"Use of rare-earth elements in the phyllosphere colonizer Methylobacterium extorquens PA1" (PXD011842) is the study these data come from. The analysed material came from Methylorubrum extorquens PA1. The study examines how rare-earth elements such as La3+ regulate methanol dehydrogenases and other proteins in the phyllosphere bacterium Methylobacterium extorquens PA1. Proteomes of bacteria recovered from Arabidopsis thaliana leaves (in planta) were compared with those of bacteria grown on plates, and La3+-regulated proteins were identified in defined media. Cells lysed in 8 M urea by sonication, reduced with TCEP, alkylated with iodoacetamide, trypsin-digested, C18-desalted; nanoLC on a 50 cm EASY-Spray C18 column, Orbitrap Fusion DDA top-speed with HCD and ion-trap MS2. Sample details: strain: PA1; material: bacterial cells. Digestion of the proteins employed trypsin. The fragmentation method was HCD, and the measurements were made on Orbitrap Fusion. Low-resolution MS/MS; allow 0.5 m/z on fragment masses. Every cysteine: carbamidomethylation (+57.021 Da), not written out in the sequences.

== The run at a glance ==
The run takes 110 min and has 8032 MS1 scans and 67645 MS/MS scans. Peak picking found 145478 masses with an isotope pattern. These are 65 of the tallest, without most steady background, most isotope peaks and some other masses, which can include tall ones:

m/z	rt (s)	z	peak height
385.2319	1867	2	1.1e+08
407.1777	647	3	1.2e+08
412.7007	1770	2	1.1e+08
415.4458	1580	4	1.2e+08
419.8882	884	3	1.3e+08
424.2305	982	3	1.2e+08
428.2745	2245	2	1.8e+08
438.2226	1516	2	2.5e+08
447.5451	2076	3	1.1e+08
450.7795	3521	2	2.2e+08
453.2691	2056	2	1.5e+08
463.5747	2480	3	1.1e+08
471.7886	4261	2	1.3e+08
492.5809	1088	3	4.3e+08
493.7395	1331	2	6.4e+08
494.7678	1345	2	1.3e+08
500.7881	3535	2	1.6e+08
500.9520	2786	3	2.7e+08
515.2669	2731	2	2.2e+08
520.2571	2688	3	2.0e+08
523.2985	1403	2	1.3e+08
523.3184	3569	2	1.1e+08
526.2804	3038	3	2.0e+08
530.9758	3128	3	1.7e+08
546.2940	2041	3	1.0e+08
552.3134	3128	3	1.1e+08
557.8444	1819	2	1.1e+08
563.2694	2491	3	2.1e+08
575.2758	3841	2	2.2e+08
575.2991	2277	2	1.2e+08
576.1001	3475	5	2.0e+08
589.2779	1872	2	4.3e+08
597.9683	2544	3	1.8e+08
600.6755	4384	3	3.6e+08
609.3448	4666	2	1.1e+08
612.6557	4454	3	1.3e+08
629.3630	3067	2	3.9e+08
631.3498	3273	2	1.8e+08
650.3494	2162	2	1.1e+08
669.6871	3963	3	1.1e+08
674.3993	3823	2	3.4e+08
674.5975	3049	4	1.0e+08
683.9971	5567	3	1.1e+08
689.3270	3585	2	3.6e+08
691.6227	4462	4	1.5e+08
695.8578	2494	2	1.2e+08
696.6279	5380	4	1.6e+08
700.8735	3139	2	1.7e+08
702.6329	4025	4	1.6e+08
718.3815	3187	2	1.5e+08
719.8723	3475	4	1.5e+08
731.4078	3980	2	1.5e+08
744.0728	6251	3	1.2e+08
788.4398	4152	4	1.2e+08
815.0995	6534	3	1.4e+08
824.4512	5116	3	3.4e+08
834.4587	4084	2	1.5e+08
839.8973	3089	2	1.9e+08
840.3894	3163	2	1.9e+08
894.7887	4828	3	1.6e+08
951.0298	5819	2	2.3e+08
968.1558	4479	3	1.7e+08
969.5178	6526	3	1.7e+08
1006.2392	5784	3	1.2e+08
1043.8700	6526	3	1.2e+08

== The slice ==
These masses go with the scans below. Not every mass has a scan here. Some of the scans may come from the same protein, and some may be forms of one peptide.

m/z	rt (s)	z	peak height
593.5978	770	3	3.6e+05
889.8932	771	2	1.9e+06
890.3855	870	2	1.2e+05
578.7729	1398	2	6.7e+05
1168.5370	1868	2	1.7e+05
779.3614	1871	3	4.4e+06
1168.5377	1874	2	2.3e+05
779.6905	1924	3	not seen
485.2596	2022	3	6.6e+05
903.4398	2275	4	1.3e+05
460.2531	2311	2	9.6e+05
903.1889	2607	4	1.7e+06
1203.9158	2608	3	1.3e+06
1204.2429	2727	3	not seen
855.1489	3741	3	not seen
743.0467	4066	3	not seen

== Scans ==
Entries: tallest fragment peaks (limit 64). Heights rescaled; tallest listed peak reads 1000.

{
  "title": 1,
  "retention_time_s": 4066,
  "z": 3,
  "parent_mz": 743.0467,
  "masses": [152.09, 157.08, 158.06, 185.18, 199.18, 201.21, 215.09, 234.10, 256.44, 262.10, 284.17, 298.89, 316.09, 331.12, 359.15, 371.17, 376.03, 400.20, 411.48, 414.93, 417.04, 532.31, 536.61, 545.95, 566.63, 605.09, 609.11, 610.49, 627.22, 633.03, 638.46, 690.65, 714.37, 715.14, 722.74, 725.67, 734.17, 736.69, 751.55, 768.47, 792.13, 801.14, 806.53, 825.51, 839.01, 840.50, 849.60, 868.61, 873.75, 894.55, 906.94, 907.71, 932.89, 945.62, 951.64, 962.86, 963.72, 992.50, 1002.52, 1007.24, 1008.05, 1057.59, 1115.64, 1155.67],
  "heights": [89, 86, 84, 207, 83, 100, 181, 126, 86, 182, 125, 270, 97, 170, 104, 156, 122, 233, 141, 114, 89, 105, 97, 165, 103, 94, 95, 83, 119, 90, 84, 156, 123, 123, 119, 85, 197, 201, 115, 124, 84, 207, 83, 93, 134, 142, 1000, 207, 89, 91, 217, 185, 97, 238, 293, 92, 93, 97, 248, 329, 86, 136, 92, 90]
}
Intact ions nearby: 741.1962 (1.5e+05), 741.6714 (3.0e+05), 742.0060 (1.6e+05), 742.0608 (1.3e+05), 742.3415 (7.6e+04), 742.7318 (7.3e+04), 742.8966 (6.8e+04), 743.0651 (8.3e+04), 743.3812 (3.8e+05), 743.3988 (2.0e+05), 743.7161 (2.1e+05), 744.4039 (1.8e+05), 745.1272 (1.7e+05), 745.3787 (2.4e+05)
Fragment assignments: 262.10 -> y2 +SR | 545.95 -> y10²⁺ | 801.14 -> y14²⁺ | 849.60 -> y15²⁺ +P | 906.94 -> y16²⁺ +D | 963.72 -> y17²⁺ +L | 1007.24 -> y18²⁺ +S | 1057.59 -> y19²⁺ +T | 215.09 -> b2 +LT | 627.22 -> b6 | 157.08 -> y1-H2O | 284.17 -> b3-H2O
Best candidate: LTSLDPTFFDKSQSGEIVSR
Confidence: 99%

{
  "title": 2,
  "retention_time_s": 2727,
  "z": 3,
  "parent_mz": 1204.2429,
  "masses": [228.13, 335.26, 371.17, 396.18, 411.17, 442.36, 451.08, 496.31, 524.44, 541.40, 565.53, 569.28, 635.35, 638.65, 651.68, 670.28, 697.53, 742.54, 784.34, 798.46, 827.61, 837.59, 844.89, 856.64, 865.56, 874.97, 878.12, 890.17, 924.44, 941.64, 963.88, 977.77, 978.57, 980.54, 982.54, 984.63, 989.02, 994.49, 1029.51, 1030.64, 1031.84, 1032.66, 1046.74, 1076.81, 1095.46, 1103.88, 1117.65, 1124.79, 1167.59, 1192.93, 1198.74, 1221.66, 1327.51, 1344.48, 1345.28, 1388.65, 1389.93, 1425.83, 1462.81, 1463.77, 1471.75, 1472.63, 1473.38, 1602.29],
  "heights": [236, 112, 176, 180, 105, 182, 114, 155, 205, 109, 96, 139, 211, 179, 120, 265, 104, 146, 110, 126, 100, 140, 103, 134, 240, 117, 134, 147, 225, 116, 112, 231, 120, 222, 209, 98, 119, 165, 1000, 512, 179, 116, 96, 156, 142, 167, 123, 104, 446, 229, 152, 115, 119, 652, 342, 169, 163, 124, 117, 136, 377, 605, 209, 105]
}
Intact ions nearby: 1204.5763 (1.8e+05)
Fragment assignments: 980.54 -> y21²⁺ | 1344.48 -> y29²⁺ | 1471.75 -> y32²⁺ +PAS | 228.13 -> b2 +NL | 541.40 -> b6 | 837.59 -> b9 +QPA | 924.44 -> b10 +S | 1462.81 -> y32-H2O²⁺ | 396.18 -> b5-NH3 | 1388.65 -> b16-H2O | 874.97 -> b19-H2O²⁺
Best candidate: NLAGGQQPASPGTVGAMNN(deam)VGAGQGVGNKPGSDQTSSAK
Confidence: 35%
Not ruled out: NLAGGQQPASPGTVGAMN(deam)NVGAGQGVGNKPGSDQTSSAK (10%); none of these (55%)
The site of the modification is ambiguous.

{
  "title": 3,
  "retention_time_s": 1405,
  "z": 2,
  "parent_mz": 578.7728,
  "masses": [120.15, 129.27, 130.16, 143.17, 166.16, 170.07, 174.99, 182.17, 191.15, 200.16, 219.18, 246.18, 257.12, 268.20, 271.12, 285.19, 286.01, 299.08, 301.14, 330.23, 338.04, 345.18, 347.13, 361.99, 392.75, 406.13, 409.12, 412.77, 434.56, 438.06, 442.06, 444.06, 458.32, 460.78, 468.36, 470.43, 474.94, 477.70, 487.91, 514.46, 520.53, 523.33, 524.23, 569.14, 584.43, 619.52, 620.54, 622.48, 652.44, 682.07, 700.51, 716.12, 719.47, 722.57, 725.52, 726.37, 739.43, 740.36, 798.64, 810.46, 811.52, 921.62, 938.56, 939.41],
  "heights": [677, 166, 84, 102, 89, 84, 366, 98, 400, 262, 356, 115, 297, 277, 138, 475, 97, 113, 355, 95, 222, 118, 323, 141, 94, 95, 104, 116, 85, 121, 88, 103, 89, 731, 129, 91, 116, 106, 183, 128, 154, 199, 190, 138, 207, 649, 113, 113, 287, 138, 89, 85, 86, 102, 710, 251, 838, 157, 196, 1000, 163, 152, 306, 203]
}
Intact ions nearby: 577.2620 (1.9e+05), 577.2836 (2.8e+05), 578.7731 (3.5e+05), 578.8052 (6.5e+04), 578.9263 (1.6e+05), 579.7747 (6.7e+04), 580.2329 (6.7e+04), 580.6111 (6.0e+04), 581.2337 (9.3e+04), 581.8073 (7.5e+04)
Fragment assignments: 174.99 -> y1 +R | 409.12 -> y3 +AY | 523.33 -> y4 +N | 652.44 -> y5 +E | 739.43 -> y6 +S | 810.46 -> y7 +A | 938.56 -> y8 +Q | 219.18 -> b2 +FA | 347.13 -> b3 +Q | 330.23 -> b3-NH3 | 191.15 -> a2 | 740.36 -> y6 iso1 | 811.52 -> y7 iso1 | 939.41 -> y8 iso1
Best candidate: FAQASENAYR
Confidence: 99%

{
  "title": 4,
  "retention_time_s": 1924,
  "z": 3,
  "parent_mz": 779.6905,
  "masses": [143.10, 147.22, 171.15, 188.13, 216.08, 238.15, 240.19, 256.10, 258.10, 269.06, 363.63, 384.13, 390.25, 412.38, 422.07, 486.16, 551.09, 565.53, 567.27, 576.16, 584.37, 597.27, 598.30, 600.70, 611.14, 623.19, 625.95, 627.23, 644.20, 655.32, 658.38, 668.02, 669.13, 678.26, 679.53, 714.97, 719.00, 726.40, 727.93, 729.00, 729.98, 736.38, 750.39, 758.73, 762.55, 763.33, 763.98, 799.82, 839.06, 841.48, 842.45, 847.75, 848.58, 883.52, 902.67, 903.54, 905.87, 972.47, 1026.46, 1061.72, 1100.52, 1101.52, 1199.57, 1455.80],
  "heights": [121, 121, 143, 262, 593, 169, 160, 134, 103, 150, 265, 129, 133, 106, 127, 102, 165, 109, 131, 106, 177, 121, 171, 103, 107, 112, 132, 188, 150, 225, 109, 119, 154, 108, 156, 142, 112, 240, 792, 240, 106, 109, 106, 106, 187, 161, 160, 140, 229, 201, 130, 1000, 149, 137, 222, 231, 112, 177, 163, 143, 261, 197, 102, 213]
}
Fragment assignments: 147.22 -> y1 +K | 390.25 -> y3 +DQ | 584.37 -> y5 +GH | 655.32 -> y6 +A | 726.40 -> y7 +A | 841.48 -> y8 +N(deam) | 972.47 -> y9 +M | 1100.52 -> y11 +GA | 1199.57 -> y12 +V | 679.53 -> y14²⁺ +GT | 727.93 -> y15²⁺ +P | 847.75 -> y18²⁺ +PAA | 565.53 -> y18³⁺ | 1061.72 -> y23²⁺ | 216.08 -> b2 +NT | 644.20 -> b7 | 883.52 -> b10 +PAA | 905.87 -> b21²⁺ | 567.27 -> y5-NH3 | 719.00 -> y15-H2O²⁺ | 902.67 -> y19-H2O²⁺ | 188.13 -> a2 | 1026.46 -> y10-NH3 or y22²⁺ | 842.45 -> y8 iso1 | 1101.52 -> y11 iso1
Best candidate: NTAGGDQPAAPGTVGAMN(deam)AAGHDQK
Confidence: 99%

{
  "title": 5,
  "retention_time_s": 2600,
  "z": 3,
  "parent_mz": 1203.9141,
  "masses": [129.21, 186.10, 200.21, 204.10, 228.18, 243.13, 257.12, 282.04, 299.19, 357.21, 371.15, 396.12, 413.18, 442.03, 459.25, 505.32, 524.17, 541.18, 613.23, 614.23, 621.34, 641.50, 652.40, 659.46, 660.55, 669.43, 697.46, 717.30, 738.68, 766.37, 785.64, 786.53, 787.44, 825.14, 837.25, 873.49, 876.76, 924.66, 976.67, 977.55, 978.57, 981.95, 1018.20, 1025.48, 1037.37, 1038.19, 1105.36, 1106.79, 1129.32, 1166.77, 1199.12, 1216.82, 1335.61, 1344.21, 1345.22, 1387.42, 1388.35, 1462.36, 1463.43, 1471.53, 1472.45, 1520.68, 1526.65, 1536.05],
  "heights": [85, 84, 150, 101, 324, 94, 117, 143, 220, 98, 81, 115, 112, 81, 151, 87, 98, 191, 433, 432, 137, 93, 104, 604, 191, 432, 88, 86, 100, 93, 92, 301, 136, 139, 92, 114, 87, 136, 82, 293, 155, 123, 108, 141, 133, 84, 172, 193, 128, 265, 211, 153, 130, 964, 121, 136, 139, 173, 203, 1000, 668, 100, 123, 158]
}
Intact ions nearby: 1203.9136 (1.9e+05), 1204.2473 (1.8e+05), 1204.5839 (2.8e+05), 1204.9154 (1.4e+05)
Fragment assignments: 621.34 -> y6 | 977.55 -> y10 | 1105.36 -> y11 +K | 873.49 -> y19²⁺ | 1037.37 -> y22²⁺ +NNV | 1166.77 -> y25²⁺ +GAM | 1387.42 -> y30²⁺ | 1471.53 -> y32²⁺ +PA | 228.18 -> b2 +NL | 299.19 -> b3 +A | 413.18 -> b5 +GG | 541.18 -> b6 +Q | 669.43 -> b7 +Q | 766.37 -> b8 +P | 837.25 -> b9 +A | 1335.61 -> b15 | 1025.48 -> b23²⁺ | 129.21 -> y1-H2O | 1462.36 -> y32-H2O²⁺ | 396.12 -> b5-NH3 | 652.40 -> b7-NH3 | 1520.68 -> b17-NH3 | 200.21 -> a2 or y2-H2O | 978.57 -> y10 iso1
Best candidate: NLAGGQQPASPGTVGAMNNVGAGQGVGNKPGSDQTSSAK
Confidence: 90%

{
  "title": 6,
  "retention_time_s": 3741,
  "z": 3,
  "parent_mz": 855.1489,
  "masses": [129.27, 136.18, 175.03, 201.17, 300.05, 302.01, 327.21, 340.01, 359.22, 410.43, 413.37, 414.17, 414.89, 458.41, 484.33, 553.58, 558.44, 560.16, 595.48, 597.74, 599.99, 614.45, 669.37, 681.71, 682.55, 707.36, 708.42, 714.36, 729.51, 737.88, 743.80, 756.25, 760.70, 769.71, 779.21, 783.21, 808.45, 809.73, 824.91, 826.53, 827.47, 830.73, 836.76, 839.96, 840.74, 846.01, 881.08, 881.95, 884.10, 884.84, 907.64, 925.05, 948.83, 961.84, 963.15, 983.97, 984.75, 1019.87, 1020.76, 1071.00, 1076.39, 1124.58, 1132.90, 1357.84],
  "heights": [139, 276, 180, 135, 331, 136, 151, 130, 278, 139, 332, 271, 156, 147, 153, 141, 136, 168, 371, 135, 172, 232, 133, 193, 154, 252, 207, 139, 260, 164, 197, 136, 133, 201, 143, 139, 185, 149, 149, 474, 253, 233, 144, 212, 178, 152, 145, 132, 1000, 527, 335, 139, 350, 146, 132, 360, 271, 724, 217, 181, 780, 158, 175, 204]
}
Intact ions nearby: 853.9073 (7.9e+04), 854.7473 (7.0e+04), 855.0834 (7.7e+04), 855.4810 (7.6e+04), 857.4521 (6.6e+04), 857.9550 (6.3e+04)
Fragment assignments: 175.03 -> y1 +R | 907.64 -> y9 | 1357.84 -> y13 | 743.80 -> y14²⁺ +K | 884.10 -> y17²⁺ +PAI | 948.83 -> y18²⁺ +E | 983.97 -> y19²⁺ +A | 1019.87 -> y20²⁺ +A | 1076.39 -> y21²⁺ +L | 1132.90 -> y22²⁺ +I | 300.05 -> b3 +LGE | 413.37 -> b4 +I | 760.70 -> b15²⁺ | 826.53 -> y16-H2O²⁺
Best candidate: LGEILAAEPAIKSPEHPVALPSPAR
Confidence: 90%

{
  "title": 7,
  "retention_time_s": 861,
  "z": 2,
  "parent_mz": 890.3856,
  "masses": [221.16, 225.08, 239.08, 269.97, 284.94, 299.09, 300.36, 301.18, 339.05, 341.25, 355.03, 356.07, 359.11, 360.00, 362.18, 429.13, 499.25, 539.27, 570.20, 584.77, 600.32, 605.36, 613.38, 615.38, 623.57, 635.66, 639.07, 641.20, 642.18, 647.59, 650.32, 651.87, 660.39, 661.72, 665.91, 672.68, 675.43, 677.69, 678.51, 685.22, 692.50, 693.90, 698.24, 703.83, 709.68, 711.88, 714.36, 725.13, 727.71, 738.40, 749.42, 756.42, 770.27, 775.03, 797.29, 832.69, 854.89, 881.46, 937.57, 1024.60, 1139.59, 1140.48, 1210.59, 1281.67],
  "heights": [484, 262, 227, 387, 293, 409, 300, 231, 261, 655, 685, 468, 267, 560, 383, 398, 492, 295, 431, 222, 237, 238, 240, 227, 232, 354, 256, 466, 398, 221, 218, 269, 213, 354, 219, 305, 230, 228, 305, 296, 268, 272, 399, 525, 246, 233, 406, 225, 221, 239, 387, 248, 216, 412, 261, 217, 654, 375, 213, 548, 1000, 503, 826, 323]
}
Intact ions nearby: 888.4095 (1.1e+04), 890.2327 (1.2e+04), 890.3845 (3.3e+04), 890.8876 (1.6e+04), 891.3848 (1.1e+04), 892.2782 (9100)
Fragment assignments: 362.18 -> y4 | 605.36 -> y7 +GAD | 692.50 -> y8 +S | 749.42 -> y9 +G | 937.57 -> y11 +ST | 1024.60 -> y12 +S | 1139.59 -> y13 +N(deam) | 1210.59 -> y14 +A | 1281.67 -> y15 +A | 854.89 -> y20²⁺ | 341.25 -> b4 | 499.25 -> b6 +SA | 756.42 -> b9 +AAN(deam) | 675.43 -> y8-NH3 | 738.40 -> b9-H2O | 613.38 -> a8 | 570.20 -> b7 or y13²⁺ | 641.20 -> y15²⁺ or b8 | 881.46 -> p-H2O²⁺ | 1140.48 -> y13 iso1
Best candidate: APGDSAAAN(deam)SSTGSGADAGSK
Confidence: 98%

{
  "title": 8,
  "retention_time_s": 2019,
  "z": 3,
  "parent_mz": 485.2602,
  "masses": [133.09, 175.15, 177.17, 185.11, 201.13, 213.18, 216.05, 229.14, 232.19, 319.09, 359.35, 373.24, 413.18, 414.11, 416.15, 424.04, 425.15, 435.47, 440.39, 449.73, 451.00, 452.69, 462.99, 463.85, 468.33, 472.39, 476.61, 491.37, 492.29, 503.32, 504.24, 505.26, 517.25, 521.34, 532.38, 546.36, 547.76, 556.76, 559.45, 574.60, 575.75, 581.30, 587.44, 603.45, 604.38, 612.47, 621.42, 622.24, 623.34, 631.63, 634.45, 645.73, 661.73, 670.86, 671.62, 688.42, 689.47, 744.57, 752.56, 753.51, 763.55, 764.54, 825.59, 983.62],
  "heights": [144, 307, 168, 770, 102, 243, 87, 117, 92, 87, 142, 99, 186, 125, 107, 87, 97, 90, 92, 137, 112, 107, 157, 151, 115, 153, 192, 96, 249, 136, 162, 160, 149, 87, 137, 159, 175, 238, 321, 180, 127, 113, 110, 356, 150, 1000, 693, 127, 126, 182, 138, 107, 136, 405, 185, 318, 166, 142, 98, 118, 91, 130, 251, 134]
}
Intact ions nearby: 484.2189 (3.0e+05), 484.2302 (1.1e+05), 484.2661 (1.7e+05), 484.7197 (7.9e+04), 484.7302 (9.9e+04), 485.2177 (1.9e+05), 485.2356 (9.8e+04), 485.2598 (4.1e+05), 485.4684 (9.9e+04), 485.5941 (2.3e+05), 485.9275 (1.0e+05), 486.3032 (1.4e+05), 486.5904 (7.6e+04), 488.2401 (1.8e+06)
Fragment assignments: 175.15 -> y1 +R | 359.35 -> y3 +LA | 472.39 -> y4 +L | 559.45 -> y5 +S | 688.42 -> y6 +E | 825.59 -> y7 +H | 413.18 -> y7²⁺ | 983.62 -> y9 +GT | 556.76 -> y10²⁺ +E | 621.42 -> y11²⁺ +E | 670.86 -> y12²⁺ +V | 213.18 -> b2 +IV | 229.14 -> y2-NH3 | 612.47 -> y11-H2O²⁺ | 185.11 -> a2 | 689.47 -> y6 iso1
Best candidate: IVEEGTHESLLAR
Confidence: 99%

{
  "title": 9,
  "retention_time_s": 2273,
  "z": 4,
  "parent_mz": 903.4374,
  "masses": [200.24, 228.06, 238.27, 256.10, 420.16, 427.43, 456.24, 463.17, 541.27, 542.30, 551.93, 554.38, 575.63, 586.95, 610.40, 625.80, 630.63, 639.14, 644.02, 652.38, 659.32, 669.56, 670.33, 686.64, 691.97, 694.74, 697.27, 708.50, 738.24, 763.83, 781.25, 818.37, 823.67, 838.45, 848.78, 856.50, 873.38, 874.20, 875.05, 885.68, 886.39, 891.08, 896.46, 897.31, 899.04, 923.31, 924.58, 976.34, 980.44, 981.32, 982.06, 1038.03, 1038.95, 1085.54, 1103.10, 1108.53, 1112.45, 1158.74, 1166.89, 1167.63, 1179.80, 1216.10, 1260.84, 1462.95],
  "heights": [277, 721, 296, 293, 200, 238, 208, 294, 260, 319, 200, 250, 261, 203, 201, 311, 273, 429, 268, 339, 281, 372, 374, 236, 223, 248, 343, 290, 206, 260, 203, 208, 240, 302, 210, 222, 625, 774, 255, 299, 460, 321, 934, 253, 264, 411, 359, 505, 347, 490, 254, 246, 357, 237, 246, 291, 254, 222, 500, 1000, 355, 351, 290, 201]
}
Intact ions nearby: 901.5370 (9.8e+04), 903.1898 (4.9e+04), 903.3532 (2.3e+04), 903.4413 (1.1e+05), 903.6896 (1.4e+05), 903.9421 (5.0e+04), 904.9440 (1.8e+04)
Fragment assignments: 823.67 -> y8 | 874.20 -> y19²⁺ | 980.44 -> y21²⁺ +NV | 1103.10 -> y23²⁺ +MN | 228.06 -> b2 +NL | 541.27 -> b6 | 669.56 -> b7 +Q | 924.58 -> b10 +PAS | 1179.80 -> b13 +PGT | 1462.95 -> y32-H2O²⁺ | 200.24 -> a2 or y2-H2O | 1260.84 -> b14-H2O or y13-NH3 | 899.04 -> p-H2O⁴⁺
Best candidate: NLAGGQQPASPGTVGAMNNVGAGQGVGN(deam)KPGSDQTSSAK
Confidence: 25%
Not ruled out: NLAGGQQPASPGTVGAMNN(deam)VGAGQGVGNKPGSDQTSSAK (25%); NLAGGQQPASPGTVGAMNNVGAGQ(deam)GVGNKPGSDQTSSAK (5%); NLAGGQQPASPGTVGAMNNVGAGQGVGNKPGSDQTSSAK isolated at M+1 (5%); none of these (40%)

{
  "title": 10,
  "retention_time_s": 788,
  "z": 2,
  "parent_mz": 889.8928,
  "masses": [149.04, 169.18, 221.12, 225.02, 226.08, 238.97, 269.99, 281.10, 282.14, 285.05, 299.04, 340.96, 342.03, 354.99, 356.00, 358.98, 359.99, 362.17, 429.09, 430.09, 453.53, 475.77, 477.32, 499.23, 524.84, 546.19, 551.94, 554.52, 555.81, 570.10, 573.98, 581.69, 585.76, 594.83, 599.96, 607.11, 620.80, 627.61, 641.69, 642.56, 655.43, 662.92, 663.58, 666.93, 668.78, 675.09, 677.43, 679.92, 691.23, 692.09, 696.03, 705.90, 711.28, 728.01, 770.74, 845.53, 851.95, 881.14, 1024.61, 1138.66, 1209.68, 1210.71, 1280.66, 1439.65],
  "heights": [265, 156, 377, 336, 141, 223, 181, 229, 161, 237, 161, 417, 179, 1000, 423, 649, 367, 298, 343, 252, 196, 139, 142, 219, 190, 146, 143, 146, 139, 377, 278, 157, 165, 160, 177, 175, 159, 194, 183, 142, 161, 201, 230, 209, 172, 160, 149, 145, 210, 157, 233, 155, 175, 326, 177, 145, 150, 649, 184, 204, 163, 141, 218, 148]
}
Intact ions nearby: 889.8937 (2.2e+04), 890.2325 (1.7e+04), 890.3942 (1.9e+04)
Relative to scan 7, the neutral mass is about 0.99 Da lighter. Recurring here: scan 7's b4, b6, y4 and y12.
Fragment assignments: 362.17 -> y4 | 477.32 -> y5 +D | 1024.61 -> y12 | 1138.66 -> y13 +N | 1209.68 -> y14 +A | 1280.66 -> y15 +A | 169.18 -> b2 +AP | 340.96 -> b4 +GD | 499.23 -> b6 +SA | 570.10 -> b7 +A | 881.14 -> p-H2O²⁺ | 1210.71 -> y14 iso1
Best candidate: APGDSAAANSSTGSGADAGSK
Confidence: 99%

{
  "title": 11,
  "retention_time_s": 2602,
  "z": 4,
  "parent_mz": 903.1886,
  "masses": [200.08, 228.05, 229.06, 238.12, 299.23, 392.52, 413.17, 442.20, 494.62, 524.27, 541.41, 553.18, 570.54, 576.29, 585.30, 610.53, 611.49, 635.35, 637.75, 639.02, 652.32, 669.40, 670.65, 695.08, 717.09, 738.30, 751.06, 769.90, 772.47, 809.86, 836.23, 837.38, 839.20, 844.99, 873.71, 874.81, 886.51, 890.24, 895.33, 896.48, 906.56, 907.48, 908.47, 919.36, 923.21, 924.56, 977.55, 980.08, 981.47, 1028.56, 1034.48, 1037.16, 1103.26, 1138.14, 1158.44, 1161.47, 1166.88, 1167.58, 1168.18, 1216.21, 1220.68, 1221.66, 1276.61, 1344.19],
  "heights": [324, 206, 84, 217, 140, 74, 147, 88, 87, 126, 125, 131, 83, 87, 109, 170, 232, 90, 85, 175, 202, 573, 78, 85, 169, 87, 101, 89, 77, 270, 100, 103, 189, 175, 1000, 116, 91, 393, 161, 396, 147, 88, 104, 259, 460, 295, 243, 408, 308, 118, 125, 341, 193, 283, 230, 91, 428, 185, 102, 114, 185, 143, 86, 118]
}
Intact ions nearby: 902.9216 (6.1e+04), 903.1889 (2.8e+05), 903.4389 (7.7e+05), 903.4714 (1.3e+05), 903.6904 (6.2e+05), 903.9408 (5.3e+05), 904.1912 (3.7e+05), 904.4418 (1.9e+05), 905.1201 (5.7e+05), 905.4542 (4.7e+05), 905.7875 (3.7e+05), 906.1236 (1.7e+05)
The same neutral mass as scan 5, at another charge and at about the same time. Shared peaks include that scan's b5, b6, b7, b9, y10, y19²⁺, y22²⁺ and y25²⁺.
Fragment assignments: 392.52 -> y4 | 977.55 -> y10 | 610.53 -> y12²⁺ +NK | 1276.61 -> y13 +G | 639.02 -> y13²⁺ | 717.09 -> y15²⁺ +GV | 873.71 -> y19²⁺ | 923.21 -> y20²⁺ +V | 980.08 -> y21²⁺ +N | 1037.16 -> y22²⁺ +N | 1138.14 -> y24²⁺ +AM | 1166.88 -> y25²⁺ +G | 1216.21 -> y26²⁺ +V | 896.48 -> y29³⁺ +PGT | 981.47 -> y32³⁺ +PAS | 228.05 -> b2 +NL | 299.23 -> b3 +A | 413.17 -> b5 +GG | 541.41 -> b6 +Q | 669.40 -> b7 +Q | 837.38 -> b9 +PA | 924.56 -> b10 +S | 1167.58 -> b26²⁺ | 524.27 -> b6-NH3 | 652.32 -> b7-NH3 | 906.56 -> b10-H2O | 200.08 -> a2 or y2-H2O | 844.99 -> y18²⁺ or y27³⁺ | 907.48 -> b10-H2O iso1
Best candidate: NLAGGQQPASPGTVGAMNNVGAGQGVGNKPGSDQTSSAK
Confidence: 99%

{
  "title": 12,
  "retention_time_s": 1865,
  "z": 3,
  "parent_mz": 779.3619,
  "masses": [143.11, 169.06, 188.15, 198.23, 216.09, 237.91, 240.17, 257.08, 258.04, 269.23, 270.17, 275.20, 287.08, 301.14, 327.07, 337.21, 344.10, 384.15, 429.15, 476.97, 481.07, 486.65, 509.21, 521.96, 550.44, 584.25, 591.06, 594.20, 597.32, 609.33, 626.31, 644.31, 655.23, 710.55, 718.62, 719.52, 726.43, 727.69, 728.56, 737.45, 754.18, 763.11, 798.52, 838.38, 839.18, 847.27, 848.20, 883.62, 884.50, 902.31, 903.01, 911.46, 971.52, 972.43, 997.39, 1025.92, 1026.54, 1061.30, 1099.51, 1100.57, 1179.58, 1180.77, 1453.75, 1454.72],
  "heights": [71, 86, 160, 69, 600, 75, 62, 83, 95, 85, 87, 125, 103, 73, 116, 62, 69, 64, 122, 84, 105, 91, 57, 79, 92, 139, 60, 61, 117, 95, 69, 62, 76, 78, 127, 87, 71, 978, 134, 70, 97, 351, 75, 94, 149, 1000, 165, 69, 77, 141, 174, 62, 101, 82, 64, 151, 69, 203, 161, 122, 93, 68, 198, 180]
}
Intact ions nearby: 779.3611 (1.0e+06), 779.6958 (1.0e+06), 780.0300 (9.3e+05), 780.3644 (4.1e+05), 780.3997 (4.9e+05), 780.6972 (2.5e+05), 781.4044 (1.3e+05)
Relative to scan 4, this peptide measures about 0.99 Da lighter. Shared peaks include scan 4's b2, b7, y5, y6, y7, y15²⁺, y18²⁺ and y23²⁺.
Fragment assignments: 275.20 -> y2 +QK | 584.25 -> y5 +GHD | 655.23 -> y6 +A | 726.43 -> y7 +A | 971.52 -> y9 +MN | 521.96 -> y10²⁺ +A | 1099.51 -> y11 +G | 550.44 -> y11²⁺ | 1453.75 -> y15 | 727.69 -> y15²⁺ | 763.11 -> y16²⁺ +A | 798.52 -> y17²⁺ +A | 847.27 -> y18²⁺ +P | 1025.92 -> y22²⁺ | 1061.30 -> y23²⁺ +A | 216.09 -> b2 +NT | 287.08 -> b3 +A | 344.10 -> b4 +G | 644.31 -> b7 +GDQ | 257.08 -> y2-H2O | 198.23 -> b2-H2O | 269.23 -> b3-H2O | 270.17 -> b3-NH3 | 327.07 -> b4-NH3 | 384.15 -> b5-NH3 | 626.31 -> b7-H2O | 188.15 -> a2 | 838.38 -> y18-NH3²⁺ or y18-H2O²⁺ | 1100.57 -> y11 iso1 | 1454.72 -> y15 iso1
Best candidate: NTAGGDQPAAPGTVGAMNAAGHDQK
Confidence: 99%

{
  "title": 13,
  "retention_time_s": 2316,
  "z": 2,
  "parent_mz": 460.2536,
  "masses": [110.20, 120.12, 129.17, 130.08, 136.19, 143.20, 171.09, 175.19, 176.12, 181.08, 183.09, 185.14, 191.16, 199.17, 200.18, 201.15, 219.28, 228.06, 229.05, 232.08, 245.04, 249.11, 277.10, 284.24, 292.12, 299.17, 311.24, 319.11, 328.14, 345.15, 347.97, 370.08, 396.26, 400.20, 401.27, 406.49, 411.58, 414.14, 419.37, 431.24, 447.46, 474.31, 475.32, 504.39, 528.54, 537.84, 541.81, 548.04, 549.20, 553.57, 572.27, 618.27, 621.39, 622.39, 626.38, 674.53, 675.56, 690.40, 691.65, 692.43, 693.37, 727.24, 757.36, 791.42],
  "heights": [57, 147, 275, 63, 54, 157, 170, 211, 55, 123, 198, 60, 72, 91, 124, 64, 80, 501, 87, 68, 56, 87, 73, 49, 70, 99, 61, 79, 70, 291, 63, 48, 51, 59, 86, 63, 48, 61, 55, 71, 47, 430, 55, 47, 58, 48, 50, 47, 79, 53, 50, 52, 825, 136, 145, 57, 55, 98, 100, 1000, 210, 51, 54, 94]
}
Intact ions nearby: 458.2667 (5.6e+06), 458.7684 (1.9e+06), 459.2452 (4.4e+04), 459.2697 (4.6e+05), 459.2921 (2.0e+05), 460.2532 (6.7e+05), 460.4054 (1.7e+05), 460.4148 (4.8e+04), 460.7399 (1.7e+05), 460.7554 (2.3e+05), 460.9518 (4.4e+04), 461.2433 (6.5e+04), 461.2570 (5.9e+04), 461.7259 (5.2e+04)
Fragment assignments: 175.19 -> y1 +R | 345.15 -> y3 +AV | 474.31 -> y4 +E | 621.39 -> y5 +F | 311.24 -> y5²⁺ | 692.43 -> y6 +A | 791.42 -> y7 +V | 396.26 -> y7²⁺ | 129.17 -> b2 +GA | 228.06 -> b3 +V | 299.17 -> b4 +A | 200.18 -> a3 | 120.12 -> immonium F | 475.32 -> y4 iso1 | 622.39 -> y5 iso1 | 693.37 -> y6 iso1
Best candidate: GAVAFEAVR
Confidence: 99%

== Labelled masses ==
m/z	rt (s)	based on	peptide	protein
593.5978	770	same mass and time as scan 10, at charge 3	APGDSAAANSSTGSGADAGSK	Exopolysaccharide production protein YjbE (A0A1S1P7Y3)
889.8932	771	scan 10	APGDSAAANSSTGSGADAGSK	Exopolysaccharide production protein YjbE (A0A1S1P7Y3)
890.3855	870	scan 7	APGDSAAAN(deam)SSTGSGADAGSK	Exopolysaccharide production protein YjbE (A0A1S1P7Y3)
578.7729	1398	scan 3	FAQASENAYR	Putative ABC transporter related, fused ATPase and transmembrane permease domains (A0A2N9ARY5)
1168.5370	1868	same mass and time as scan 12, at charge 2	NTAGGDQPAAPGTVGAMNAAGHDQK	Exopolysaccharide production protein YjbE (A0A1S1P7Y3)
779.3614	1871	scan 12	NTAGGDQPAAPGTVGAMNAAGHDQK	Exopolysaccharide production protein YjbE (A0A1S1P7Y3)
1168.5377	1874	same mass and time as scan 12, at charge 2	NTAGGDQPAAPGTVGAMNAAGHDQK	Exopolysaccharide production protein YjbE (A0A1S1P7Y3)
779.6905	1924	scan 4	NTAGGDQPAAPGTVGAMN(deam)AAGHDQK	Exopolysaccharide production protein YjbE (A0A1S1P7Y3)
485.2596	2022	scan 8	IVEEGTHESLLAR	Putative ABC transporter related, fused ATPase and transmembrane permease domains (A0A2N9ARY5)
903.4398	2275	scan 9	NLAGGQQPASPGTVGAMNNVGAGQGVGN(deam)KPGSDQTSSAK (only a guess)	Exopolysaccharide production protein YjbE (A0A1S1P7Y3), if the peptide is right
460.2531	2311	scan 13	GAVAFEAVR	Putative ABC transporter related, fused ATPase and transmembrane permease domains (A0A2N9ARY5)
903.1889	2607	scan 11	NLAGGQQPASPGTVGAMNNVGAGQGVGNKPGSDQTSSAK	Exopolysaccharide production protein YjbE (A0A1S1P7Y3)
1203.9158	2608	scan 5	NLAGGQQPASPGTVGAMNNVGAGQGVGNKPGSDQTSSAK	Exopolysaccharide production protein YjbE (A0A1S1P7Y3)
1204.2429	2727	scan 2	NLAGGQQPASPGTVGAMNN(deam)VGAGQGVGNKPGSDQTSSAK (only a guess)	Exopolysaccharide production protein YjbE (A0A1S1P7Y3), if the peptide is right
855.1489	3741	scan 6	LGEILAAEPAIKSPEHPVALPSPAR	Putative ABC transporter related, fused ATPase and transmembrane permease domains (A0A2N9ARY5)
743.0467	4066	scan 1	LTSLDPTFFDKSQSGEIVSR	Putative ABC transporter related, fused ATPase and transmembrane permease domains (A0A2N9ARY5)

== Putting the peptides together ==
- Scans 1, 3, 6, 8 and 13: 5 peptides of Putative ABC transporter related, fused ATPase and transmembrane permease domains (TK0001_3513, A0A2N9ARY5, Methylorubrum extorquens). These scans cover residues 124-143, 246-255, 334-367 and 575-587 of its 619 residues.
- Scans 4, 5, 7, 10, 11 and 12: 3 peptides of Exopolysaccharide production protein YjbE (BK022_15175, A0A1S1P7Y3, Methylorubrum extorquens). These scans cover residues 34-118 of its 128 residues. Scans 2 and 9 may belong here too.